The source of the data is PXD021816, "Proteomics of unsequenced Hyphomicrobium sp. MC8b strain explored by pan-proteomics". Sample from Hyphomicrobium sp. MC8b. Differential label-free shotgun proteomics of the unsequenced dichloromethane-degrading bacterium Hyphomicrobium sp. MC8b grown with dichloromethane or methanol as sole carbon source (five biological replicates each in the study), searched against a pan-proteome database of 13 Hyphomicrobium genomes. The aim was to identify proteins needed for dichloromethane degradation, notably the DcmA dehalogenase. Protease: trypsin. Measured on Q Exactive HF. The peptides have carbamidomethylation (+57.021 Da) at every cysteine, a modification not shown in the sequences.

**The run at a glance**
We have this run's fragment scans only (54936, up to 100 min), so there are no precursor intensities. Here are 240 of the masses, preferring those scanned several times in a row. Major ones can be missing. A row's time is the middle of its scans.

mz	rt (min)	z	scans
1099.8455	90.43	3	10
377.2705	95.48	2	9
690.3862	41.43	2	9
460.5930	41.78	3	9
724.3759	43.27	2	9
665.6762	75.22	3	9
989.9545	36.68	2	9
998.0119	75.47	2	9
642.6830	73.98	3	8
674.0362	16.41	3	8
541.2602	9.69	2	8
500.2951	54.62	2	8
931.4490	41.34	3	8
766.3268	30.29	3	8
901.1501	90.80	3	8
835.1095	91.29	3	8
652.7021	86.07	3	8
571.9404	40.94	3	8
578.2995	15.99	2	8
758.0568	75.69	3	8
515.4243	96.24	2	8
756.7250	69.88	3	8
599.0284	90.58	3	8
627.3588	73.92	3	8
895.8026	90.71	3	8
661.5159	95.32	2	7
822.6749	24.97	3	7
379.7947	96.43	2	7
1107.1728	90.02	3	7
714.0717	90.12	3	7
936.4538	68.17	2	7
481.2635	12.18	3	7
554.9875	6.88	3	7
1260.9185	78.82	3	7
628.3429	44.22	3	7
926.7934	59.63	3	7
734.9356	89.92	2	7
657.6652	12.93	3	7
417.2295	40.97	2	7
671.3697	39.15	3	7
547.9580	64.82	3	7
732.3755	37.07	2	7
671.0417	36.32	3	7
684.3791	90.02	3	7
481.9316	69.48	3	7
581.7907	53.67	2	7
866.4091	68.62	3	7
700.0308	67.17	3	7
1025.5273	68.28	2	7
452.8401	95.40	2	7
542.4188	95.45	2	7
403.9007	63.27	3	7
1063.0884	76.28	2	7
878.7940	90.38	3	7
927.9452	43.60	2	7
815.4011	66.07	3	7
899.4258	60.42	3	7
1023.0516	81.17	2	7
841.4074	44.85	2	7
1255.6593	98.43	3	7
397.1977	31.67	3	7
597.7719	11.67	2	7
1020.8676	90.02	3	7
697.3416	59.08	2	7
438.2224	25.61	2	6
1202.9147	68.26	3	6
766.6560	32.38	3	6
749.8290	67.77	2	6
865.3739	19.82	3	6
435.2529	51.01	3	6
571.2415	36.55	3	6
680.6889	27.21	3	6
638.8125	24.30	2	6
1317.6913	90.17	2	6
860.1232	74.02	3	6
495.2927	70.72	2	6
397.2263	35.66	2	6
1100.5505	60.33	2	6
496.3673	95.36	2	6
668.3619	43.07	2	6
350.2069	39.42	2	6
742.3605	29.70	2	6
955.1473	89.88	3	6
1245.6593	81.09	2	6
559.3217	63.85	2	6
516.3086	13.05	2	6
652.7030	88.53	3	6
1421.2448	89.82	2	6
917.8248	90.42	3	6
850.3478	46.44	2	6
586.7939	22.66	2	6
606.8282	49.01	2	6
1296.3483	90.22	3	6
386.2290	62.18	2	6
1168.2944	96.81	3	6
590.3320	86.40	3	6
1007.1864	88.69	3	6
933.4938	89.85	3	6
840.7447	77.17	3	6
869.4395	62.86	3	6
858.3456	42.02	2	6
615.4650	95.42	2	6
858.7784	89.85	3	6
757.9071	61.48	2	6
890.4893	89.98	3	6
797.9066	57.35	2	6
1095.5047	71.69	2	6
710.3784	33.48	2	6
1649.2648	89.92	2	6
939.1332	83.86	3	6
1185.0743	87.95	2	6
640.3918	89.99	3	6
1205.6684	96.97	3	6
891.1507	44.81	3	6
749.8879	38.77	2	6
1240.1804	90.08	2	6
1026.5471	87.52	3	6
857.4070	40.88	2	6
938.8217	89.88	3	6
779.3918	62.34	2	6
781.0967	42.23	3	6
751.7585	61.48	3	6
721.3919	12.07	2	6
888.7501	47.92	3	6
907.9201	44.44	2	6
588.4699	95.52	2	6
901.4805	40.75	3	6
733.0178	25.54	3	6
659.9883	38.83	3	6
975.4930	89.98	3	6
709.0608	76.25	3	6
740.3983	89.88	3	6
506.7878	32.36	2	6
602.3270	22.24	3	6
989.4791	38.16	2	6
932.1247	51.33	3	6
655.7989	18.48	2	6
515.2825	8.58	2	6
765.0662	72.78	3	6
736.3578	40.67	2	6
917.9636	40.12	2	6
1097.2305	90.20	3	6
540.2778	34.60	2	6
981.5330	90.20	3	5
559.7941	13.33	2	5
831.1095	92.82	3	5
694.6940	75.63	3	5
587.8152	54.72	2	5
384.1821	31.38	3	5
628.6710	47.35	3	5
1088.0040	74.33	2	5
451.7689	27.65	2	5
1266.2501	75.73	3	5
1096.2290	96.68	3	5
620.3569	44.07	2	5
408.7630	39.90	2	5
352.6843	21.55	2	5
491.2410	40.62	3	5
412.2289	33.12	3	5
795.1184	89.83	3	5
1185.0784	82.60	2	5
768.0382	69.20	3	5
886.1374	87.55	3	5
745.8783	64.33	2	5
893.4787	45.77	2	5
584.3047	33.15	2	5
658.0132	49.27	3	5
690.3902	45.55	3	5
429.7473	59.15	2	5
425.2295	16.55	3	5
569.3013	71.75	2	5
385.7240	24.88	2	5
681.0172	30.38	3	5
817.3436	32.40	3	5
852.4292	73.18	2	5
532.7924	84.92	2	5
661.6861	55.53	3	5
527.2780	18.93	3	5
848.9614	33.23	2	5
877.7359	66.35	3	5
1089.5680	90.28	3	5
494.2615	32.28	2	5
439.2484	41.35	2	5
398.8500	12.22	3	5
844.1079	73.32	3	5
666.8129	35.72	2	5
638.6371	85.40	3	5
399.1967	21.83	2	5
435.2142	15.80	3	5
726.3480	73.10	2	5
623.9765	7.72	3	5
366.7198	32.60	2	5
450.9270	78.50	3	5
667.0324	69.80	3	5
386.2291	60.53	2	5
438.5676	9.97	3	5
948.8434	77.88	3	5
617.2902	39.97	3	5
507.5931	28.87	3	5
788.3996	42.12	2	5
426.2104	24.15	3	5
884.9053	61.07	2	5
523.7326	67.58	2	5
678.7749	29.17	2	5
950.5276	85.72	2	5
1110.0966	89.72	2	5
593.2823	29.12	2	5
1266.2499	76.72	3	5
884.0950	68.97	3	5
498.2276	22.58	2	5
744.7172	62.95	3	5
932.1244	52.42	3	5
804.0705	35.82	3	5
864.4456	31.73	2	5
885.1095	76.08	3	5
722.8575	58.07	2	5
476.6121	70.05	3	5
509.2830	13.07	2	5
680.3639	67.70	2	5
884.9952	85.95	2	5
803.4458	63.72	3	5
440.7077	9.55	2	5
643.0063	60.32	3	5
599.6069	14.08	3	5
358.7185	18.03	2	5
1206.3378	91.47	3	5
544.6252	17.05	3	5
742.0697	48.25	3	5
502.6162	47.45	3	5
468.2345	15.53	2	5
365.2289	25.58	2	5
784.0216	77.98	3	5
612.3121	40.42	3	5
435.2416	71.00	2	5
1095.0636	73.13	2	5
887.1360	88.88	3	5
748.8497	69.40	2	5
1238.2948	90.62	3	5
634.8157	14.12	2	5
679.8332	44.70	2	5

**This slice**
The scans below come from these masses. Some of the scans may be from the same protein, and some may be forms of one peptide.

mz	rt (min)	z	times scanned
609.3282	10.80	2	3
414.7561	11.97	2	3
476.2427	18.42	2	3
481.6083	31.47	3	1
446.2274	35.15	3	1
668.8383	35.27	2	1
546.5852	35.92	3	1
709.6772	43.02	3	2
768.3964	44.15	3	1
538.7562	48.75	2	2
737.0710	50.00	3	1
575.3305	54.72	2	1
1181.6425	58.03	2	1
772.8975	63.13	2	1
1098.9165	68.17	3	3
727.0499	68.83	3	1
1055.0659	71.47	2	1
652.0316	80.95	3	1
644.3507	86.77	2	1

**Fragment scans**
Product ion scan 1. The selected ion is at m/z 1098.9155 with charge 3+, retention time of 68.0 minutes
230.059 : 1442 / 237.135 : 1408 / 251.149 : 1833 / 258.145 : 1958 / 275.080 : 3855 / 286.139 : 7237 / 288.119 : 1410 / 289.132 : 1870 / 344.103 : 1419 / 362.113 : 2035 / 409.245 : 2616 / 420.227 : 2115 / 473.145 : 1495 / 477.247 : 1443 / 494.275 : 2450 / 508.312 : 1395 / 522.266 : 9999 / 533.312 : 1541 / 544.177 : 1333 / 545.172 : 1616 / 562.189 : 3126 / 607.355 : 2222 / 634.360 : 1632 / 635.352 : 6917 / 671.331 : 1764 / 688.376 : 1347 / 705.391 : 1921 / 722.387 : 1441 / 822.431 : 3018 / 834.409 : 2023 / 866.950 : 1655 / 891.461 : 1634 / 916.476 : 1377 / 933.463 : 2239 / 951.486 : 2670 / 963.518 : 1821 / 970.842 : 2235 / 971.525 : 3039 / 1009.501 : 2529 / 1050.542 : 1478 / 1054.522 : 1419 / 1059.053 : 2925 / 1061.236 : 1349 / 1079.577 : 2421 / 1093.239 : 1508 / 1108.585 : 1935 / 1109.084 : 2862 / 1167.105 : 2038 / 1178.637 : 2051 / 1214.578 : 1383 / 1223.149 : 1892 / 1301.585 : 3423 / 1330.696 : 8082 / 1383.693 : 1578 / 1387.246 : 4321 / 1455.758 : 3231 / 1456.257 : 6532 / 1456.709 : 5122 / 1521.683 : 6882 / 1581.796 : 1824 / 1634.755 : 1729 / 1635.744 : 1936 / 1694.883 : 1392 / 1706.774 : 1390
Interpretation: DGLVHISQLSQGRPE[+14.0157]TVGEVVKEGQEVYVK (prob. 0.45); alternatively DGLVHISQLSQGR[+14.0157]PETVGEVVKEGQEVYVK (prob. 0.35); alternatively anything else (prob. 0.20)
Localization is not certain.
Source protein: Polyribonucleotide nucleotidyltransferase (pnp, A0A1I7NTK7, Hyphomicrobium facile), if the peptide is right
Interpreted peaks under the best match: 237.135 (int VH) | 251.149 (int HI) | 258.145 (a3) | 286.139 (b3) | 409.245 (y3) | 494.275 (a5) | 508.312 (y4) | 522.266 (b5) | 607.355 (a6) | 635.352 (b6) | 722.387 (b7) | 822.431 (y7) | 866.950 (b16++) | 916.476 (b17++) | 933.463 (y8-H2O) | 951.486 (y8) | 963.518 (b9) | 1009.501 (b19++) | 1050.542 (b10) | 1059.053 (b20++) | 1079.577 (y9) | 1093.239 (prec-NH3+++) | 1108.585 (b21++) | 1109.084 (b21++ 13C) | 1178.637 (b11) | 1223.149 (y22++) | 1330.696 (y24++) | 1387.246 (y25++) | 1455.758 (y26++) | 1456.257 (y26++ 13C)

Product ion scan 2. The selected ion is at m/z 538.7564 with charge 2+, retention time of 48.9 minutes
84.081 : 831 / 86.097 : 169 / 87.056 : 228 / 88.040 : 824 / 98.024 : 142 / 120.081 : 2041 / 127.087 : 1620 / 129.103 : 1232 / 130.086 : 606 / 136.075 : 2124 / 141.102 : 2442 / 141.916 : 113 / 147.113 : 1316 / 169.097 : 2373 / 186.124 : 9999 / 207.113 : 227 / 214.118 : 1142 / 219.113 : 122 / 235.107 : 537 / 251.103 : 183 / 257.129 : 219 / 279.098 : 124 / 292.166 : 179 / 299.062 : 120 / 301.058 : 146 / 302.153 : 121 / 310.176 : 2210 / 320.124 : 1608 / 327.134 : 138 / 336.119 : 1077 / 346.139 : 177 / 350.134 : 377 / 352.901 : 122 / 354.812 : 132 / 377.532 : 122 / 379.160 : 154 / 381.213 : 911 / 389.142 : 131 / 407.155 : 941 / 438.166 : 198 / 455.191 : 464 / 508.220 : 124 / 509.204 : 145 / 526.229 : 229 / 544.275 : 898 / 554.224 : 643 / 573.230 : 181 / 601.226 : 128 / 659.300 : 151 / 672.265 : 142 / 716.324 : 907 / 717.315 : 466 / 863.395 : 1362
Interpretation: NVFGDYAYK (prob. 0.99)
Interpreted peaks: 84.081 (Imm-K-NH3) | 87.056 (a1) | 88.040 (Imm-D) | 120.081 (Imm-F) | 129.103 (y1-H2O) | 130.086 (y1-NH3) | 136.075 (Imm-Y) | 147.113 (y1) | 186.124 (a2) | 207.113 (int YA-CO) | 214.118 (b2) | 235.107 (int YA) | 251.103 (int DY-CO) | 279.098 (int DY) | 292.166 (y2-H2O) | 310.176 (y2) | 320.124 (int FGD) | 336.119 (int GDY) | 350.134 (int DYA) | 381.213 (y3) | 407.155 (int GDYA) | 544.275 (y4) | 659.300 (y5) | 716.324 (y6) | 863.395 (y7)

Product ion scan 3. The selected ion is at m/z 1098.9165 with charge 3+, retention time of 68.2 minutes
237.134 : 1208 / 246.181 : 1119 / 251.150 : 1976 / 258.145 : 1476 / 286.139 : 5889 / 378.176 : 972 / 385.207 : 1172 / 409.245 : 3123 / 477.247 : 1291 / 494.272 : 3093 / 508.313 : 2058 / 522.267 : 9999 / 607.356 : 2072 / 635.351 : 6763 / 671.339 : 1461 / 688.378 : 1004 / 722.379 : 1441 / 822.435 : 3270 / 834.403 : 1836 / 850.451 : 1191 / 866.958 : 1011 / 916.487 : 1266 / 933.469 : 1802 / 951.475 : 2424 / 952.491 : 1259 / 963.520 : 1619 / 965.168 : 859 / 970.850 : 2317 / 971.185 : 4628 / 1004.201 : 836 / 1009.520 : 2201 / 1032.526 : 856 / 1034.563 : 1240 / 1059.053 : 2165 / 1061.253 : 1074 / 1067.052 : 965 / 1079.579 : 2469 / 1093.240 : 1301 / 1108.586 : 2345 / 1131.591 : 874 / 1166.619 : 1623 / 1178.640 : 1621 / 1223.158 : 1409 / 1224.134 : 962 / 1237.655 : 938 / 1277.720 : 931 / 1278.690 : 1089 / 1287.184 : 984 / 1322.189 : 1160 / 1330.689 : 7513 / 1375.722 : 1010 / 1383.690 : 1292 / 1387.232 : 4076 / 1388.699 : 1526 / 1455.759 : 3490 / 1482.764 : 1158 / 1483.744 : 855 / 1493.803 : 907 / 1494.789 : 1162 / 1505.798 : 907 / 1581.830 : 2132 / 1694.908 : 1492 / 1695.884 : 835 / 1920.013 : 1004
Interpretation: DGLVHISQLSQGRPE[+14.0157]TVGEVVKEGQEVYVK (prob. 0.55); alternatively DGLVHISQLSQGR[+14.0157]PETVGEVVKEGQEVYVK (prob. 0.20); alternatively anything else (prob. 0.25)
Localization is not certain.
Source protein: Polyribonucleotide nucleotidyltransferase (pnp, A0A1I7NTK7, Hyphomicrobium facile), if the peptide is right
Interpreted peaks under the best match: 237.134 (int VH) | 246.181 (y2) | 251.150 (int HI) | 258.145 (a3) | 286.139 (b3) | 385.207 (b4) | 409.245 (y3) | 494.272 (a5) | 508.313 (y4) | 522.267 (b5) | 607.356 (a6) | 635.351 (b6) | 722.379 (b7) | 822.435 (y7) | 850.451 (b8) | 866.958 (b16++) | 916.487 (b17++) | 933.469 (y8-H2O) | 951.475 (y8) | 952.491 (y17++) | 963.520 (b9) | 1009.520 (b19++) | 1059.053 (b20++) | 1079.579 (y9) | 1093.240 (prec-NH3+++) | 1108.586 (b21++) | 1166.619 (y21++) | 1223.158 (y22++) | 1277.720 (y11) | 1278.690 (y23-NH3++) | 1287.184 (y23++) | 1322.189 (y24-NH3++) | 1330.689 (y24++) | 1387.232 (y25++) | 1455.759 (y26++) | 1581.830 (y29-NH3++)

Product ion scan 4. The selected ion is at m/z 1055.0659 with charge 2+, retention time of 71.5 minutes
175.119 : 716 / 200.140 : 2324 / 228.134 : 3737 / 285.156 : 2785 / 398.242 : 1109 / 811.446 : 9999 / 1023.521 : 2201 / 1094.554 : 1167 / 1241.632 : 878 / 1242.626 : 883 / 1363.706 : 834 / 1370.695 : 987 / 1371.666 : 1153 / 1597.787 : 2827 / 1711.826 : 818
Interpretation: NIGLIGAVEFEPDPAQPGKR as its M+1 isotope (prob. 0.90)
Source protein: a variant or close relative of Beta-alanine--pyruvate transaminase (SAMN04488557_1915, A0A1I7NFI6, Hyphomicrobium facile)
Interpreted peaks: 175.119 (y1) | 200.140 (a2) | 228.134 (b2) | 285.156 (b3) | 398.242 (b4) | 1094.554 (y10) | 1241.632 (y11) | 1242.626 (y11 13C) | 1370.695 (y12) | 1597.787 (y15)

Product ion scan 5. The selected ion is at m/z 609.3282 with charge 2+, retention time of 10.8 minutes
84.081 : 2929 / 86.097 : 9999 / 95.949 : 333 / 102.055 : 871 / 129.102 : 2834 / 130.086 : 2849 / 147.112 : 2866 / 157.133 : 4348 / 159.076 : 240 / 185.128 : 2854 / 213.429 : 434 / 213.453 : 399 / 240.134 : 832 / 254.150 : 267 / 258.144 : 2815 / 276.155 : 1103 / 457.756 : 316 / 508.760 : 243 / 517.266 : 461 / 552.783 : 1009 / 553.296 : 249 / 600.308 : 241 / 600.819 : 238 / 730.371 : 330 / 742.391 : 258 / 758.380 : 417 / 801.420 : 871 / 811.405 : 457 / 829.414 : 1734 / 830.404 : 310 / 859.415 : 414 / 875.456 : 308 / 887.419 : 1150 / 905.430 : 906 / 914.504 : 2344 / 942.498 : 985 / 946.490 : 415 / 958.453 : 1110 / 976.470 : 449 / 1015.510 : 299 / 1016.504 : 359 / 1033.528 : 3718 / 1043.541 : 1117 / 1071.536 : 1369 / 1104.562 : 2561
Interpretation: IASANRESIEK (prob. 0.99)
Source protein: Polyribonucleotide nucleotidyltransferase (pnp, A0A1I7NTK7, Hyphomicrobium facile)
Interpreted peaks: 84.081 (Imm-K-NH3) | 86.097 (Imm-L/I) | 102.055 (Imm-E) | 129.102 (y1-H2O) | 130.086 (y1-NH3) | 147.112 (y1) | 157.133 (a2) | 159.076 (int AS) | 185.128 (b2) | 254.150 (b3-H2O) | 258.144 (y2-H2O) | 276.155 (y2) | 517.266 (y9++) | 552.783 (y10++) | 801.420 (a8) | 811.405 (b8-H2O) | 829.414 (b8) | 875.456 (y7) | 914.504 (a9) | 942.498 (b9) | 946.490 (y8) | 1015.510 (y9-H2O) | 1016.504 (y9-NH3) | 1033.528 (y9) | 1043.541 (a10) | 1071.536 (b10) | 1104.562 (y10)

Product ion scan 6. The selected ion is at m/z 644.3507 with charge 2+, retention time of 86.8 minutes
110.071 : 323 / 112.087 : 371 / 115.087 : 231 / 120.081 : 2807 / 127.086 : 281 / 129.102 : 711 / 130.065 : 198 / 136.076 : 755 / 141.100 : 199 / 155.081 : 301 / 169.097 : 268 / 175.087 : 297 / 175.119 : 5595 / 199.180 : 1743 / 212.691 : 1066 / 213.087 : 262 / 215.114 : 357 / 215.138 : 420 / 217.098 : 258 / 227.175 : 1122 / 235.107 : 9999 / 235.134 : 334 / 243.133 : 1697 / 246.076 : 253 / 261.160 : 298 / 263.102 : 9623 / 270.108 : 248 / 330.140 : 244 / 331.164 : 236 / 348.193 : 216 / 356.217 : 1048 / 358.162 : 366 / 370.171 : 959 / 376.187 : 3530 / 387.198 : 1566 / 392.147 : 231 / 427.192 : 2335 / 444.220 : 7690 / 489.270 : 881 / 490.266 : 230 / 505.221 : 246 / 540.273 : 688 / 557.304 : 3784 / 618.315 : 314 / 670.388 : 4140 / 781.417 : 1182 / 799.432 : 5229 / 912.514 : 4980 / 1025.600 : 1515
Interpretation: DFLLELLGPDR (prob. 0.99)
Source protein: Isoquinoline 1-oxidoreductase, beta subunit (SAMN04488557_2727, A0A1I7NQ50, Hyphomicrobium facile)
Interpreted peaks: 112.087 (Imm-R-NH3) | 120.081 (Imm-F) | 127.086 (int GP-CO) | 155.081 (int GP) | 175.119 (y1) | 199.180 (int LL-CO) | 213.087 (int PD) | 215.138 (int LE-CO) | 227.175 (int LL) | 235.107 (a2) | 243.133 (int LE) | 261.160 (int FL) | 263.102 (b2) | 270.108 (int GPD) | 348.193 (a3) | 356.217 (int LLE) | 370.171 (y3-NH3) | 376.187 (b3) | 387.198 (y3) | 427.192 (y4-NH3) | 444.220 (y4) | 489.270 (b4) | 540.273 (y5-NH3) | 557.304 (y5) | 618.315 (b5) | 670.388 (y6) | 781.417 (y7-H2O) | 799.432 (y7) | 912.514 (y8) | 1025.600 (y9)

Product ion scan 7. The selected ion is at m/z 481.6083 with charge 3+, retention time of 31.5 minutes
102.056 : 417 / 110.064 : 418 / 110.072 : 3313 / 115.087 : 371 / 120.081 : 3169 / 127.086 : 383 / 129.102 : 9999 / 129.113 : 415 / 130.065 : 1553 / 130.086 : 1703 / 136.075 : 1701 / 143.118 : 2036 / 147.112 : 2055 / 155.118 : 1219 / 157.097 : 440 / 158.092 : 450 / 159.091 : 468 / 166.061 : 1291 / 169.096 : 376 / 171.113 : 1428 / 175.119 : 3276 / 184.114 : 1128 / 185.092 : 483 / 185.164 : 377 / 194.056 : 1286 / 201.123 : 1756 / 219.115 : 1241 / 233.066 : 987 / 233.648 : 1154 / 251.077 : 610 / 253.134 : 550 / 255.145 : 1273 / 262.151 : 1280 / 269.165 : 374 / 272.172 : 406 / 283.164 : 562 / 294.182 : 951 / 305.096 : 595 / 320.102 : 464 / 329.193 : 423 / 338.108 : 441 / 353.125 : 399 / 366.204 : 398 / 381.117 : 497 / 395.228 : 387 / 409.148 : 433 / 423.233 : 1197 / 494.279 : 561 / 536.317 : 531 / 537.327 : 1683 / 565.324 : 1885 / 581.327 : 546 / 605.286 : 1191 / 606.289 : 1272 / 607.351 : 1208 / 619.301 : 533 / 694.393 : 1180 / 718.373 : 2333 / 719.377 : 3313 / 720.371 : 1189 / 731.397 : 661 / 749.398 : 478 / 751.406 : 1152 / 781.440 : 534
Interpretation: HRTVAPSIVSTFK (prob. 0.99)
Source protein: Isoquinoline 1-oxidoreductase, beta subunit (SAMN04488557_2727, A0A1I7NQ50, Hyphomicrobium facile)
Interpreted peaks: 110.072 (Imm-H) | 120.081 (Imm-F) | 129.102 (y1-H2O) | 129.113 (Imm-R) | 130.086 (y1-NH3) | 147.112 (y1) | 283.164 (b5++) | 294.182 (y2) | 366.204 (b7-H2O++) | 395.228 (y3) | 423.233 (b8-NH3++) | 494.279 (b4) | 537.327 (a5) | 565.324 (b5) | 581.327 (y5) | 731.397 (b7-H2O) | 749.398 (b7) | 781.440 (y7)

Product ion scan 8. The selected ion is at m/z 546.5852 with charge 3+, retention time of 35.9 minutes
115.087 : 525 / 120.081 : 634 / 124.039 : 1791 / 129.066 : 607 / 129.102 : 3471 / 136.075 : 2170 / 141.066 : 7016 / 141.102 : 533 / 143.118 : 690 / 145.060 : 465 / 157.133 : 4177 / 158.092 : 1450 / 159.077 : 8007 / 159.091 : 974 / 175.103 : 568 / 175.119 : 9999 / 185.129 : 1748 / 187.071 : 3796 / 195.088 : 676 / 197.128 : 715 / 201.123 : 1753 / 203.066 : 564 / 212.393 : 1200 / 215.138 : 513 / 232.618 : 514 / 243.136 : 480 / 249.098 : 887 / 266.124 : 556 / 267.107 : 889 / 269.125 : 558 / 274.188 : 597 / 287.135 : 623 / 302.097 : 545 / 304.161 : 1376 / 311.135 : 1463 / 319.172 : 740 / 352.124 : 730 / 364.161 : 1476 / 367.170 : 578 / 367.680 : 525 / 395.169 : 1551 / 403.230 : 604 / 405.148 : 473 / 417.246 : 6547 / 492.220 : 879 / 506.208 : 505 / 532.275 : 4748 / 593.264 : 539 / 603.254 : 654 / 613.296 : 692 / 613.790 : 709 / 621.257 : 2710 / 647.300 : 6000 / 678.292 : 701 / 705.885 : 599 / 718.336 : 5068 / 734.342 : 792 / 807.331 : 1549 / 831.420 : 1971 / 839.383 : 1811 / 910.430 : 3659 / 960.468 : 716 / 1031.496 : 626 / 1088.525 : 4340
Interpretation: GEPEHGAELADDLER (prob. 0.99)
Source protein: Beta-alanine--pyruvate transaminase (SAMN04488557_1915, A0A1I7NFI6, Hyphomicrobium facile)
Interpreted peaks: 129.066 (int GA) | 157.133 (int LA-CO) | 158.092 (y1-NH3) | 159.077 (a2) | 175.119 (y1) | 185.129 (int LA) | 187.071 (b2) | 195.088 (int HG) | 215.138 (int EL-CO) | 243.136 (int EL) | 249.098 (int EH-H2O) | 266.124 (int HGA) | 267.107 (int EH) | 287.135 (y2-NH3) | 302.097 (int ADD) | 304.161 (y2) | 364.161 (int PEH) | 395.169 (int EHGA) | 417.246 (y3) | 492.220 (int PEHGA) | 532.275 (y4) | 613.296 (y11++) | 647.300 (y5) | 678.292 (b7) | 718.336 (y6) | 807.331 (b8) | 831.420 (y7) | 960.468 (y8) | 1031.496 (y9) | 1088.525 (y10)

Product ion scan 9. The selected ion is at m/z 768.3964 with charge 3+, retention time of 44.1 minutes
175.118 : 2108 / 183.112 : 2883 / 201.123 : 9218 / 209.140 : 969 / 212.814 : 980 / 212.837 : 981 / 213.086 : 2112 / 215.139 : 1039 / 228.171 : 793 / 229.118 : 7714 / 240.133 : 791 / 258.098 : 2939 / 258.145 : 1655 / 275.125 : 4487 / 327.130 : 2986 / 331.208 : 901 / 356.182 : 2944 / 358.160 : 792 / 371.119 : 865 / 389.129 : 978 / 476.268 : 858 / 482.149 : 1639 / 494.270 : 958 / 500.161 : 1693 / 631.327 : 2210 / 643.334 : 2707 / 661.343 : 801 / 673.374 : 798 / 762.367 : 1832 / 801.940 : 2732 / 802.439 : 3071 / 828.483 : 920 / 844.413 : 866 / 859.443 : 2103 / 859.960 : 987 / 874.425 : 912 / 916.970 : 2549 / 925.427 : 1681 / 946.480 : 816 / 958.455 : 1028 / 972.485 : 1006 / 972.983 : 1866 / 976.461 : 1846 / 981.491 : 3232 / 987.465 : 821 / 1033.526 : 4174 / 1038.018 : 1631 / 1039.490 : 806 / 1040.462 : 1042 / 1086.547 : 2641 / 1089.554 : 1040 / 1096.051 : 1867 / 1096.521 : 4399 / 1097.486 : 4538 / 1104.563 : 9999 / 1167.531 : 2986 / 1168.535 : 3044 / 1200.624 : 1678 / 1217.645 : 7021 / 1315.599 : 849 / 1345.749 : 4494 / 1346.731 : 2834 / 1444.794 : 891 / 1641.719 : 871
Against scan 5, this peptide measures about 1085.53 Da heavier. Recurring here: scan 5's y8, y9 and y10.
Interpretation: IDIEDDGTVKIASANRESIEK (prob. 0.99)
Source protein: Polyribonucleotide nucleotidyltransferase (pnp, A0A1I7NTK7, Hyphomicrobium facile)
Interpreted peaks: 201.123 (a2) | 228.171 (int VK) | 229.118 (b2) | 258.145 (y2-H2O) | 358.160 (int DIE) | 389.129 (int DDGT) | 476.268 (y4) | 673.374 (y12++) | 801.940 (y15++) | 802.439 (y15++ 13C) | 859.443 (y16++) | 916.970 (y17++) | 946.480 (y8) | 958.455 (b9) | 972.485 (y18-H2O++) | 972.983 (y18-NH3++) | 981.491 (y18++) | 1033.526 (y9) | 1038.018 (y19++) | 1086.547 (b10) | 1104.563 (y10) | 1200.624 (y11-NH3) | 1217.645 (y11) | 1345.749 (y12) | 1444.794 (y13)

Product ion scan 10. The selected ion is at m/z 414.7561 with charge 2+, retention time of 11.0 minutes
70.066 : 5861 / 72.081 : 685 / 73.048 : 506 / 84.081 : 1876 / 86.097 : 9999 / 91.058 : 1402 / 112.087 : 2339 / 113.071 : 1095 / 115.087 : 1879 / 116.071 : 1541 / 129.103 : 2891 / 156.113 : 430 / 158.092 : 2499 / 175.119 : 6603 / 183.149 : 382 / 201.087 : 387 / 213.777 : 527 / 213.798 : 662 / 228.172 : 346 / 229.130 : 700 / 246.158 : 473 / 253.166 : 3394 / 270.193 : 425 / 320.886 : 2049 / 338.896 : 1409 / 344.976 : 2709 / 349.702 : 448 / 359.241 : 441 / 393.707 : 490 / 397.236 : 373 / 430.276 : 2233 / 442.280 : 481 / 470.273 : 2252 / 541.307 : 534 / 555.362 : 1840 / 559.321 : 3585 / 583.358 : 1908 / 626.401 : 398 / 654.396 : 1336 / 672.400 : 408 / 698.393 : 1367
Interpretation: RLEAIAR (prob. 0.99)
Source protein: Beta-alanine--pyruvate transaminase (SAMN04488557_1915, A0A1I7NFI6, Hyphomicrobium facile)
Interpreted peaks: 86.097 (Imm-L/I) | 112.087 (Imm-R-NH3) | 158.092 (y1-NH3) | 175.119 (y1) | 201.087 (int EA) | 229.130 (y2-NH3) | 246.158 (y2) | 253.166 (b2-NH3) | 270.193 (b2) | 359.241 (y3) | 430.276 (y4) | 442.280 (a4) | 470.273 (b4) | 541.307 (y5-H2O) | 555.362 (a5) | 559.321 (y5) | 583.358 (b5) | 626.401 (a6) | 654.396 (b6) | 672.400 (y6)

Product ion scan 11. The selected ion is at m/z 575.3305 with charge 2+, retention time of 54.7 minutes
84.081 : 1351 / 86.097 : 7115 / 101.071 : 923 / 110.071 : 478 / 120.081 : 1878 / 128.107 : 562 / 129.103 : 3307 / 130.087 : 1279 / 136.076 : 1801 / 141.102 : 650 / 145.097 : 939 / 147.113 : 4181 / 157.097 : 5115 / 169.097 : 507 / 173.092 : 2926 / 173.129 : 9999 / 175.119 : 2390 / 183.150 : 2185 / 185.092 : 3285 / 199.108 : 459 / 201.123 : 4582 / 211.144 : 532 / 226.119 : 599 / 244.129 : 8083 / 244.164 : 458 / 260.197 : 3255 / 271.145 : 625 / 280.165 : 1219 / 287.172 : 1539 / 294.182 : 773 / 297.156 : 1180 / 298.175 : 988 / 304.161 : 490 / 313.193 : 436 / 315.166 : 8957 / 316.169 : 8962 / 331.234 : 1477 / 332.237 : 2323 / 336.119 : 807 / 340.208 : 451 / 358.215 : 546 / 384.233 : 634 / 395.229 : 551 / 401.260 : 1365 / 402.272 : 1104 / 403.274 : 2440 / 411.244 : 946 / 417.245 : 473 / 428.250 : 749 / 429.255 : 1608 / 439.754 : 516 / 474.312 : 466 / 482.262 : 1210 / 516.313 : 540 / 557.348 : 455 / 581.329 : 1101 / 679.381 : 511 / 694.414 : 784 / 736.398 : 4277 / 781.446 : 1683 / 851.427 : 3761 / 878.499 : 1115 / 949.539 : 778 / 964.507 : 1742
Relative to scan 7, this peptide measures about 293.16 Da lighter. The peaks in common include that scan's y1, y2, y3, y5 and y7. Shifted by that mass: that scan's b4 to 201.123 (b2 here).
Interpretation: TVAPSIVSTFK (prob. 0.99)
Source protein: Isoquinoline 1-oxidoreductase, beta subunit (SAMN04488557_2727, A0A1I7NQ50, Hyphomicrobium facile)
Interpreted peaks: 84.081 (Imm-K-NH3) | 86.097 (Imm-L/I) | 120.081 (Imm-F) | 129.103 (y1-H2O) | 130.087 (y1-NH3) | 147.113 (y1) | 173.129 (a2) | 201.123 (b2) | 244.164 (a3) | 280.165 (int PSI-H2O) | 294.182 (y2) | 298.175 (int PSI) | 395.229 (y3) | 439.754 (y8++) | 482.262 (y4) | 581.329 (y5) | 694.414 (y6) | 781.446 (y7) | 878.499 (y8) | 949.539 (y9)

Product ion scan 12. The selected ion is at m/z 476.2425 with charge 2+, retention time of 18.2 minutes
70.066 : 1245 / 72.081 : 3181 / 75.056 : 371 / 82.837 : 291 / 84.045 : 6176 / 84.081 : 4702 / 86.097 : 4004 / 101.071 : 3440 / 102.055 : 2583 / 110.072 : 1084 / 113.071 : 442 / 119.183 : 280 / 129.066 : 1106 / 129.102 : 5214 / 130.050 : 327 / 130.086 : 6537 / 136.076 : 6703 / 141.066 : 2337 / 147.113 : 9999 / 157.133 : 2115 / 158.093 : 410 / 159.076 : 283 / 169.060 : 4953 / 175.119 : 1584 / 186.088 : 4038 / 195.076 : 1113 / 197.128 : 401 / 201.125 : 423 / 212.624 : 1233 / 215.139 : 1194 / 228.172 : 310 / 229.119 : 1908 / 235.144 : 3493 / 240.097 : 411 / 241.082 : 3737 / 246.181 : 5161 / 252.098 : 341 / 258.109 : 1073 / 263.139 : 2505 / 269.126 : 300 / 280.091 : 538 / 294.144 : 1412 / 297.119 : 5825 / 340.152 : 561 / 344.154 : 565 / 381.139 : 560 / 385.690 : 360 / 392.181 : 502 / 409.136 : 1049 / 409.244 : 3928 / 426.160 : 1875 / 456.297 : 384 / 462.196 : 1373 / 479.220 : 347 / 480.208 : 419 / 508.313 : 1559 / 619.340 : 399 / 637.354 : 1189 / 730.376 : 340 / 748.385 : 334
Interpretation: EGQEVYVK (prob. 0.99)
Source protein: Polyribonucleotide nucleotidyltransferase (pnp, A0A1I7NTK7, Hyphomicrobium facile)
Interpreted peaks: 72.081 (Imm-V) | 84.045 (Imm-E-H2O) | 84.081 (Imm-K-NH3) | 101.071 (Imm-Q) | 102.055 (a1) | 129.102 (y1-H2O) | 130.086 (y1-NH3) | 136.076 (Imm-Y) | 147.113 (y1) | 158.093 (int GQ-CO) | 159.076 (a2) | 169.060 (b2-H2O) | 186.088 (int GQ) | 201.125 (int EV-CO) | 228.172 (y2-H2O) | 229.119 (int EV) | 235.144 (int VY-CO) | 240.097 (int QE-H2O) | 246.181 (y2) | 258.109 (int QE) | 263.139 (int VY) | 297.119 (b3-H2O) | 392.181 (int EVY) | 409.244 (y3) | 426.160 (b4-H2O) | 508.313 (y4) | 619.340 (y5-H2O) | 637.354 (y5) | 748.385 (y6-NH3)

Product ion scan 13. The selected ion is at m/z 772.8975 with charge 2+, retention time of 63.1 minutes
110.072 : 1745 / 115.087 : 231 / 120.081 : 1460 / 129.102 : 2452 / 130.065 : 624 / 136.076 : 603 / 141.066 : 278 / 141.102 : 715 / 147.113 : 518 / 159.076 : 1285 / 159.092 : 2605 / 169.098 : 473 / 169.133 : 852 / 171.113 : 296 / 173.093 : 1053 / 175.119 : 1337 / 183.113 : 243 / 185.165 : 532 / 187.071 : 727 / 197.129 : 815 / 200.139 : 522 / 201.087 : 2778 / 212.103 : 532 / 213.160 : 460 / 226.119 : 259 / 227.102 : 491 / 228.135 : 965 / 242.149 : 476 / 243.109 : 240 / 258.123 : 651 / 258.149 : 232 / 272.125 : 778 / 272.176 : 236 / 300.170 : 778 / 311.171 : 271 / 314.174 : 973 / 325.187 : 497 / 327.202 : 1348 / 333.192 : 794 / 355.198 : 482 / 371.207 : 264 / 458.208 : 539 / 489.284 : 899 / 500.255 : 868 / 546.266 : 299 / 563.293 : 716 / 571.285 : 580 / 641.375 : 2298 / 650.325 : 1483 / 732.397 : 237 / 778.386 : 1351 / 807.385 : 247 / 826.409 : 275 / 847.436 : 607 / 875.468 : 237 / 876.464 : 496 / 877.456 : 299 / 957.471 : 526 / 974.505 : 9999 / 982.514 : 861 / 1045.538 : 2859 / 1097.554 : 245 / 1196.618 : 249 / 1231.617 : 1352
Interpretation: AEIWAPVQSPYGAR (prob. 0.99)
Source protein: Isoquinoline 1-oxidoreductase, beta subunit (SAMN04488557_2727, A0A1I7NQ50, Hyphomicrobium facile)
Interpreted peaks: 136.076 (Imm-Y) | 141.102 (int AP-CO) | 159.092 (Imm-W) | 169.098 (int AP) | 169.133 (int PV-CO) | 173.093 (a2) | 175.119 (y1) | 197.129 (int PV) | 200.139 (int VQ-CO) | 201.087 (b2) | 228.135 (int VQ) | 258.123 (int WA) | 272.176 (int IW-CO) | 300.170 (int IW) | 314.174 (b3) | 325.187 (int PVQ) | 371.207 (int IWA) | 500.255 (b4) | 546.266 (y5-NH3) | 563.293 (y5) | 571.285 (b5) | 650.325 (y6) | 778.386 (y7) | 877.456 (y8) | 957.471 (y9-NH3) | 974.505 (y9) | 982.514 (b9) | 1045.538 (y10) | 1231.617 (y11)

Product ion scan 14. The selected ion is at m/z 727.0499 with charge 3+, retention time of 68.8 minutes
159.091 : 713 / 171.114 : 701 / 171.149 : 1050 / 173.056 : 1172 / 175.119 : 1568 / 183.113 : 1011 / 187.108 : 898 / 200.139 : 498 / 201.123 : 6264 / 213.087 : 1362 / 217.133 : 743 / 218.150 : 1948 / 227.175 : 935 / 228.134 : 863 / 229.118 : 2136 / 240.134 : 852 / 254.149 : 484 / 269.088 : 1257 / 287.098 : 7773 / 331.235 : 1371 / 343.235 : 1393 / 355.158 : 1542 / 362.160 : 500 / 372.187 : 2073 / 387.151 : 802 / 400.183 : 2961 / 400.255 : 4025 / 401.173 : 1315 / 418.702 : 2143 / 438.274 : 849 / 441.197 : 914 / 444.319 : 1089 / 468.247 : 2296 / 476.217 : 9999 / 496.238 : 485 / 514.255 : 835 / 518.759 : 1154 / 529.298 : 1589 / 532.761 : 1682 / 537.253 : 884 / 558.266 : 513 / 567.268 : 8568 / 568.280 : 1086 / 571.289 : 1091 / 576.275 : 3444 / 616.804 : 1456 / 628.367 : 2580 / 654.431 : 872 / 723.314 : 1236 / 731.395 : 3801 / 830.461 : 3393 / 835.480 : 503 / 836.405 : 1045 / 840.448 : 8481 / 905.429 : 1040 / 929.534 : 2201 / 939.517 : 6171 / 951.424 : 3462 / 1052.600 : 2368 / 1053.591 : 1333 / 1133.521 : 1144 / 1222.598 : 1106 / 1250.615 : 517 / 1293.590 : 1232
Interpretation: unidentified
Part of the spectrum fits: DGNLIVPDVEGPVK (2+), giving 173.056 (b2) | 287.098 (b3) | 343.235 (y3) | 400.183 (b4) | 400.255 (y4) | 529.298 (y5) | 628.367 (y6) | 840.448 (y8) | 939.517 (y9) | 1052.600 (y10)

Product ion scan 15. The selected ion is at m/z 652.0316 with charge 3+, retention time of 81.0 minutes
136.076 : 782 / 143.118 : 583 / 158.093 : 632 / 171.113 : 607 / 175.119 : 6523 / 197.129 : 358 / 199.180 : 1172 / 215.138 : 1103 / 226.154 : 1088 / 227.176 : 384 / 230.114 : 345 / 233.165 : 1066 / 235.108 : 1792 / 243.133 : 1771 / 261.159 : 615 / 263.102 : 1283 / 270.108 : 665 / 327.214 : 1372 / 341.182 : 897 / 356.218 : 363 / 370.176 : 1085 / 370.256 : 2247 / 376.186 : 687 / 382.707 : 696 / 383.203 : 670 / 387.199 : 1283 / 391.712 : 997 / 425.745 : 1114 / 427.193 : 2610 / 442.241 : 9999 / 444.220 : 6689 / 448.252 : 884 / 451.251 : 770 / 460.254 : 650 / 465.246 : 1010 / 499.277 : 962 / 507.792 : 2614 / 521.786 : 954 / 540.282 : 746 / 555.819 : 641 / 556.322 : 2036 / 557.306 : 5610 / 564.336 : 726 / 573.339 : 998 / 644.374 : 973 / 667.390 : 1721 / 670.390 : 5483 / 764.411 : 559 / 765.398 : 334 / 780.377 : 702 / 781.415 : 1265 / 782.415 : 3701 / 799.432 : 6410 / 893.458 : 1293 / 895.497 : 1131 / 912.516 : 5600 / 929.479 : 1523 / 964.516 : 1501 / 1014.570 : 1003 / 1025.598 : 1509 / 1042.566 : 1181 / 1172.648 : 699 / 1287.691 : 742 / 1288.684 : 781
Compared with scan 6, this peptide measures about 666.39 Da heavier. Recurring here: that scan's y1, y3, y4, y5, y6, y7, y8 and y9. Moved by the same mass: that scan's b2 to 929.479 (b8 here), b3 to 1042.566 (b9 here).
Interpretation: LGRDPKDFLLELLGPDR (prob. 0.99)
Source protein: Isoquinoline 1-oxidoreductase, beta subunit (SAMN04488557_2727, A0A1I7NQ50, Hyphomicrobium facile)
Interpreted peaks: 143.118 (a2) | 158.093 (y1-NH3) | 171.113 (b2) | 175.119 (y1) | 199.180 (int LL-CO) | 215.138 (int LE-CO) | 226.154 (int PK) | 227.176 (int LL) | 233.165 (int FL-CO) | 235.108 (int DF-CO) | 243.133 (int LE) | 261.159 (int FL) | 263.102 (int DF) | 270.108 (int GPD) | 327.214 (b3) | 341.182 (int DPK) | 356.218 (int LLE) | 370.176 (y3-NH3) | 376.186 (int DFL) | 382.707 (b7-H2O++) | 383.203 (b7-NH3++) | 387.199 (y3) | 391.712 (b7++) | 427.193 (y4-NH3) | 442.241 (b4) | 444.220 (y4) | 448.252 (y8-NH3++) | 465.246 (b8++) | 521.786 (b9++) | 540.282 (y5-NH3) | 557.306 (y5) | 667.390 (b6) | 670.390 (y6) | 764.411 (b7-H2O) | 765.398 (b7-NH3) | 781.415 (y7-H2O) | 782.415 (b7) | 799.432 (y7) | 895.497 (y8-NH3) | 912.516 (y8) | 929.479 (b8) | 1014.570 (a9) | 1025.598 (y9) | 1042.566 (b9) | 1287.691 (y11) | 1288.684 (y11 13C)

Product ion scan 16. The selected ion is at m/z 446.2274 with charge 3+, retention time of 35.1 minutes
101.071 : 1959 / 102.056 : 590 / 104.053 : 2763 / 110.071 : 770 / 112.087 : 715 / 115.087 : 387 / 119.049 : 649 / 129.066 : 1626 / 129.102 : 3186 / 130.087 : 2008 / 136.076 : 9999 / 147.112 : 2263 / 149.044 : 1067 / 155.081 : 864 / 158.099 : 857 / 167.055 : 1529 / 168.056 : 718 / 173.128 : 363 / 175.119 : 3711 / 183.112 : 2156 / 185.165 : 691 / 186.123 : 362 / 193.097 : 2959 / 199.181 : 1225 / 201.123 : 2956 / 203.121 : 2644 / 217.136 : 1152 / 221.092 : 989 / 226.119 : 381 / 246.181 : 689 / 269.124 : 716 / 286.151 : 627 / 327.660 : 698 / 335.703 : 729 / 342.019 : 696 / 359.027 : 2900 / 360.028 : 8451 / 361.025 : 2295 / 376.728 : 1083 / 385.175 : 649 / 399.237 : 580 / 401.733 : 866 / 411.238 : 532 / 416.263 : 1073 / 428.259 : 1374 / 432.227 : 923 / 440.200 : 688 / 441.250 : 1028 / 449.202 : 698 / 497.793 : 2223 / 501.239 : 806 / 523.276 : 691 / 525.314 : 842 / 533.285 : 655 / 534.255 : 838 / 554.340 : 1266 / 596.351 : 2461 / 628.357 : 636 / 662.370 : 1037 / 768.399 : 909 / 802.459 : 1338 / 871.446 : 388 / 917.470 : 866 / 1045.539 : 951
Interpretation: AGYGADTRLPGMK (prob. 0.99)
Source protein: Isoquinoline 1-oxidoreductase, beta subunit (SAMN04488557_2727, A0A1I7NQ50, Hyphomicrobium facile)
Interpreted peaks: 101.071 (a2) | 104.053 (Imm-M) | 112.087 (Imm-R-NH3) | 129.066 (b2) | 129.102 (y1-H2O) | 130.087 (y1-NH3) | 136.076 (Imm-Y) | 147.112 (y1) | 401.733 (y7++) | 432.227 (y4) | 523.276 (y10++) | 802.459 (y7) | 1045.539 (y10)

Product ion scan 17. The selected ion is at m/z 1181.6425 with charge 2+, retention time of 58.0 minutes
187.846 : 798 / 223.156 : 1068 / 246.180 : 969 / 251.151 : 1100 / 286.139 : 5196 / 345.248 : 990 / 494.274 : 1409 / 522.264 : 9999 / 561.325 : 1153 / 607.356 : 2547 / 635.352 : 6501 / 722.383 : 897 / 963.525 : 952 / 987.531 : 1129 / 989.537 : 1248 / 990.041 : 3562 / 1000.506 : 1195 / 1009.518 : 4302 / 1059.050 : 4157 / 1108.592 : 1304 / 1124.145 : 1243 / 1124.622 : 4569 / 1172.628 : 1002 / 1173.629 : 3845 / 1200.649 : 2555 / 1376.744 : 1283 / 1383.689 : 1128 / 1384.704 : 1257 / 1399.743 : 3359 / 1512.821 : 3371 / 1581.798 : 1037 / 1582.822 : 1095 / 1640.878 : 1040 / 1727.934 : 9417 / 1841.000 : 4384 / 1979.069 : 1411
Interpretation: DGLVHISQLSQGRPE[+14.0157]TVGEVVK (prob. 0.30); alternatively DGLVHISQLSQGRPETVGE[+14.0157]VVK (prob. 0.30); alternatively DGLVHISQLSQGR[+14.0157]PETVGEVVK (prob. 0.25); alternatively anything else (prob. 0.15)
Localization is not certain.
Source protein: Polyribonucleotide nucleotidyltransferase (pnp, A0A1I7NTK7, Hyphomicrobium facile)
Interpreted peaks under the best match: 223.156 (int HI-CO) | 246.180 (y2) | 251.151 (int HI) | 286.139 (b3) | 345.248 (y3) | 494.274 (a5) | 522.264 (b5) | 607.356 (a6) | 635.352 (b6) | 722.383 (b7) | 963.525 (b9) | 989.537 (y18++) | 1000.506 (b19-H2O++) | 1009.518 (b19++) | 1059.050 (b20++) | 1108.592 (b21++) | 1124.145 (y21++) | 1172.628 (prec-H2O++) | 1399.743 (y13) | 1512.821 (y14) | 1640.878 (y15) | 1727.934 (y16) | 1841.000 (y17)

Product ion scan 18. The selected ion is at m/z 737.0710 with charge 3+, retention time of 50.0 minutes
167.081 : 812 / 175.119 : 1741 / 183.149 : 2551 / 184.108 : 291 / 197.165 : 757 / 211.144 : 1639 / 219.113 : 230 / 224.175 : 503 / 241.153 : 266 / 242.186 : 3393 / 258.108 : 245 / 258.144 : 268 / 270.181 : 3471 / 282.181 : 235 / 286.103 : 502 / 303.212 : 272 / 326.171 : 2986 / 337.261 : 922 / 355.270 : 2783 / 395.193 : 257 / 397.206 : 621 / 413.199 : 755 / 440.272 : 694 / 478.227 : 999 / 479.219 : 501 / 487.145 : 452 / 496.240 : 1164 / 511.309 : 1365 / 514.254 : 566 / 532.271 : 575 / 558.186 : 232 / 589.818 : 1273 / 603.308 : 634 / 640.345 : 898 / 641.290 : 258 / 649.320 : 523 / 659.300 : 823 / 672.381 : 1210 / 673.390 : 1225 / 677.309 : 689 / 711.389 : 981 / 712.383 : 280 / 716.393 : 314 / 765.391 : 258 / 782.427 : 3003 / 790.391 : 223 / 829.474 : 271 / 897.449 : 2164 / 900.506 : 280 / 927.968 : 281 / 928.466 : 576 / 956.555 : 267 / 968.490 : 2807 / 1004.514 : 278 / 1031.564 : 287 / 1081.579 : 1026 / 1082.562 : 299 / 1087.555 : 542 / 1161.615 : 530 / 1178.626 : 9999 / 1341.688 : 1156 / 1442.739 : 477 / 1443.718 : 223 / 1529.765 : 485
Interpretation: IKIPIDSTYPLARASEAHAR (prob. 0.90)
Source protein: NADPH2:quinone reductase (SAMN04488557_0835, A0A1I7MZA8, Hyphomicrobium facile)
Interpreted peaks: 175.119 (y1) | 183.149 (int IP-CO) | 211.144 (int IP) | 219.113 (y4-NH3++) | 224.175 (b2-H2O) | 242.186 (b2) | 282.181 (int PLA) | 326.171 (int PID) | 337.261 (b3-H2O) | 355.270 (b3) | 413.199 (int PIDS) | 589.818 (y11++) | 677.309 (int PIDSTY) | 765.391 (y14++) | 897.449 (y8) | 927.968 (y17++) | 928.466 (y17++ 13C) | 968.490 (y9) | 1031.564 (b9) | 1081.579 (y10) | 1161.615 (y11-NH3) | 1178.626 (y11) | 1341.688 (y12) | 1442.739 (y13) | 1529.765 (y14)

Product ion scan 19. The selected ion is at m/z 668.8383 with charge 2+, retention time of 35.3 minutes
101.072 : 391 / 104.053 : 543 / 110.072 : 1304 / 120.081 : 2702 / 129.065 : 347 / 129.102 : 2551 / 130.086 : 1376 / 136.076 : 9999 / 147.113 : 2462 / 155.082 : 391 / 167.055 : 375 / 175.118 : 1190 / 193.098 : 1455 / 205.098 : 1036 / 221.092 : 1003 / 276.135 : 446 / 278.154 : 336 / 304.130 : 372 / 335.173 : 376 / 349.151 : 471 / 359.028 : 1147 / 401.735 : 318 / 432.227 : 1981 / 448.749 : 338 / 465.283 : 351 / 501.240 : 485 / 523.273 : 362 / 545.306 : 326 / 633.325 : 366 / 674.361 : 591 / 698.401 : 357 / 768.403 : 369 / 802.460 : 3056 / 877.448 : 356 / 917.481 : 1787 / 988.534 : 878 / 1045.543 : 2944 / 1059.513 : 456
Same neutral mass as scan 16, in a different charge state and at about the same time. The peaks in common include scan 16's b2, y1, y4, y7, y7++, y10 and y10++.
Interpretation: AGYGADTRLPGMK (prob. 0.99)
Source protein: Isoquinoline 1-oxidoreductase, beta subunit (SAMN04488557_2727, A0A1I7NQ50, Hyphomicrobium facile)
Interpreted peaks: 101.072 (a2) | 104.053 (Imm-M) | 129.065 (b2) | 129.102 (y1-H2O) | 130.086 (y1-NH3) | 136.076 (Imm-Y) | 147.113 (y1) | 155.082 (int PG) | 193.098 (int GY-CO) | 221.092 (int GY) | 278.154 (y2) | 335.173 (y3) | 349.151 (b4) | 401.735 (y7++) | 432.227 (y4) | 523.273 (y10++) | 545.306 (y5) | 633.325 (y12++) | 802.460 (y7) | 917.481 (y8) | 988.534 (y9) | 1045.543 (y10) | 1059.513 (b11)

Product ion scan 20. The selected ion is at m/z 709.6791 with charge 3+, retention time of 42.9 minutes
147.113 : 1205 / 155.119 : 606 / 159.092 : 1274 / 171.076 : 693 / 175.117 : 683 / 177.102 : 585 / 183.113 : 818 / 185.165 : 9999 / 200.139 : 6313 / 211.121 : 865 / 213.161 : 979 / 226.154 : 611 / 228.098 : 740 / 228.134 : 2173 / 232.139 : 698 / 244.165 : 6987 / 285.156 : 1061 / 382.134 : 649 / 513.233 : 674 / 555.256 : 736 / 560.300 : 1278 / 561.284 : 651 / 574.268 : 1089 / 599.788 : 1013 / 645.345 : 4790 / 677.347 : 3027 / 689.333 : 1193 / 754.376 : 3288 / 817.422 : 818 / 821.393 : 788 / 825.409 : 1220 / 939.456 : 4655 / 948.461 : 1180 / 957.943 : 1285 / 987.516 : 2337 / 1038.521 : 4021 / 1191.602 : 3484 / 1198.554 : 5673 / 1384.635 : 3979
Interpretation: VLDGTSGLWCVNAGHCRPK (prob. 0.99)
Source protein: Beta-alanine--pyruvate transaminase (SAMN04488557_1915, A0A1I7NFI6, Hyphomicrobium facile)
Interpreted peaks: 147.113 (y1) | 159.092 (Imm-W) | 185.165 (a2) | 213.161 (b2) | 226.154 (y2-H2O) | 244.165 (y2) | 285.156 (int VNA) | 560.300 (y4) | 599.788 (y10++) | 754.376 (y6) | 821.393 (y14++) | 825.409 (y7) | 939.456 (y8) | 957.943 (y17++) | 1038.521 (y9) | 1198.554 (y10) | 1384.635 (y11)

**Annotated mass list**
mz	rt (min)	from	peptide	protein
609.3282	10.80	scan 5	IASANRESIEK	pnp
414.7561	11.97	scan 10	RLEAIAR	Beta-alanine--pyruvate transaminase (A0A1I7NFI6)
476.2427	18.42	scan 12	EGQEVYVK	pnp
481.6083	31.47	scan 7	HRTVAPSIVSTFK	Isoquinoline 1-oxidoreductase, beta subunit (A0A1I7NQ50)
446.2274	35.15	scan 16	AGYGADTRLPGMK	Isoquinoline 1-oxidoreductase, beta subunit (A0A1I7NQ50)
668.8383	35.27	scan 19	AGYGADTRLPGMK	Isoquinoline 1-oxidoreductase, beta subunit (A0A1I7NQ50)
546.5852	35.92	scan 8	GEPEHGAELADDLER	Beta-alanine--pyruvate transaminase (A0A1I7NFI6)
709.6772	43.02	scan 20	VLDGTSGLWCVNAGHCRPK	Beta-alanine--pyruvate transaminase (A0A1I7NFI6)
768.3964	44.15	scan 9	IDIEDDGTVKIASANRESIEK	pnp
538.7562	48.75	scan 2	NVFGDYAYK	-
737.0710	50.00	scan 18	IKIPIDSTYPLARASEAHAR	NADPH2:quinone reductase (A0A1I7MZA8)
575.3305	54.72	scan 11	TVAPSIVSTFK	Isoquinoline 1-oxidoreductase, beta subunit (A0A1I7NQ50)
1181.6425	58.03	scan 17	DGLVHISQLSQGRPE[+14.0157]TVGEVVK (site uncertain)	pnp
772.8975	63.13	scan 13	AEIWAPVQSPYGAR	Isoquinoline 1-oxidoreductase, beta subunit (A0A1I7NQ50)
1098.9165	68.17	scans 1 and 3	DGLVHISQLSQGRPE[+14.0157]TVGEVVKEGQEVYVK (uncertain)	pnp, if the peptide is right
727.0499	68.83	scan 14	unknown	-
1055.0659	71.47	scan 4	NIGLIGAVEFEPDPAQPGKR as its M+1 isotope	a variant or close relative of Beta-alanine--pyruvate transaminase (A0A1I7NFI6)
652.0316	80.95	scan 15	LGRDPKDFLLELLGPDR	Isoquinoline 1-oxidoreductase, beta subunit (A0A1I7NQ50)
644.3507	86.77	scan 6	DFLLELLGPDR	Isoquinoline 1-oxidoreductase, beta subunit (A0A1I7NQ50)

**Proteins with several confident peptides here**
- Scans 4, 8, 10 and 20: 4 peptides of Beta-alanine--pyruvate transaminase (SAMN04488557_1915, A0A1I7NFI6, Hyphomicrobium facile) or of its close relatives.
- Scans 5, 9, 12 and 17: 4 peptides of Polyribonucleotide nucleotidyltransferase (pnp, A0A1I7NTK7, Hyphomicrobium facile). These scans cover residues 587-607 and 646-675 of its 735 residues. Scans 1 and 3 may belong here too.
- Scans 6, 7, 11, 13, 15, 16 and 19: 6 peptides of Isoquinoline 1-oxidoreductase, beta subunit (SAMN04488557_2727, A0A1I7NQ50, Hyphomicrobium facile). These scans cover residues 242-254, 398-411, 498-510 and 574-590 of its 786 residues.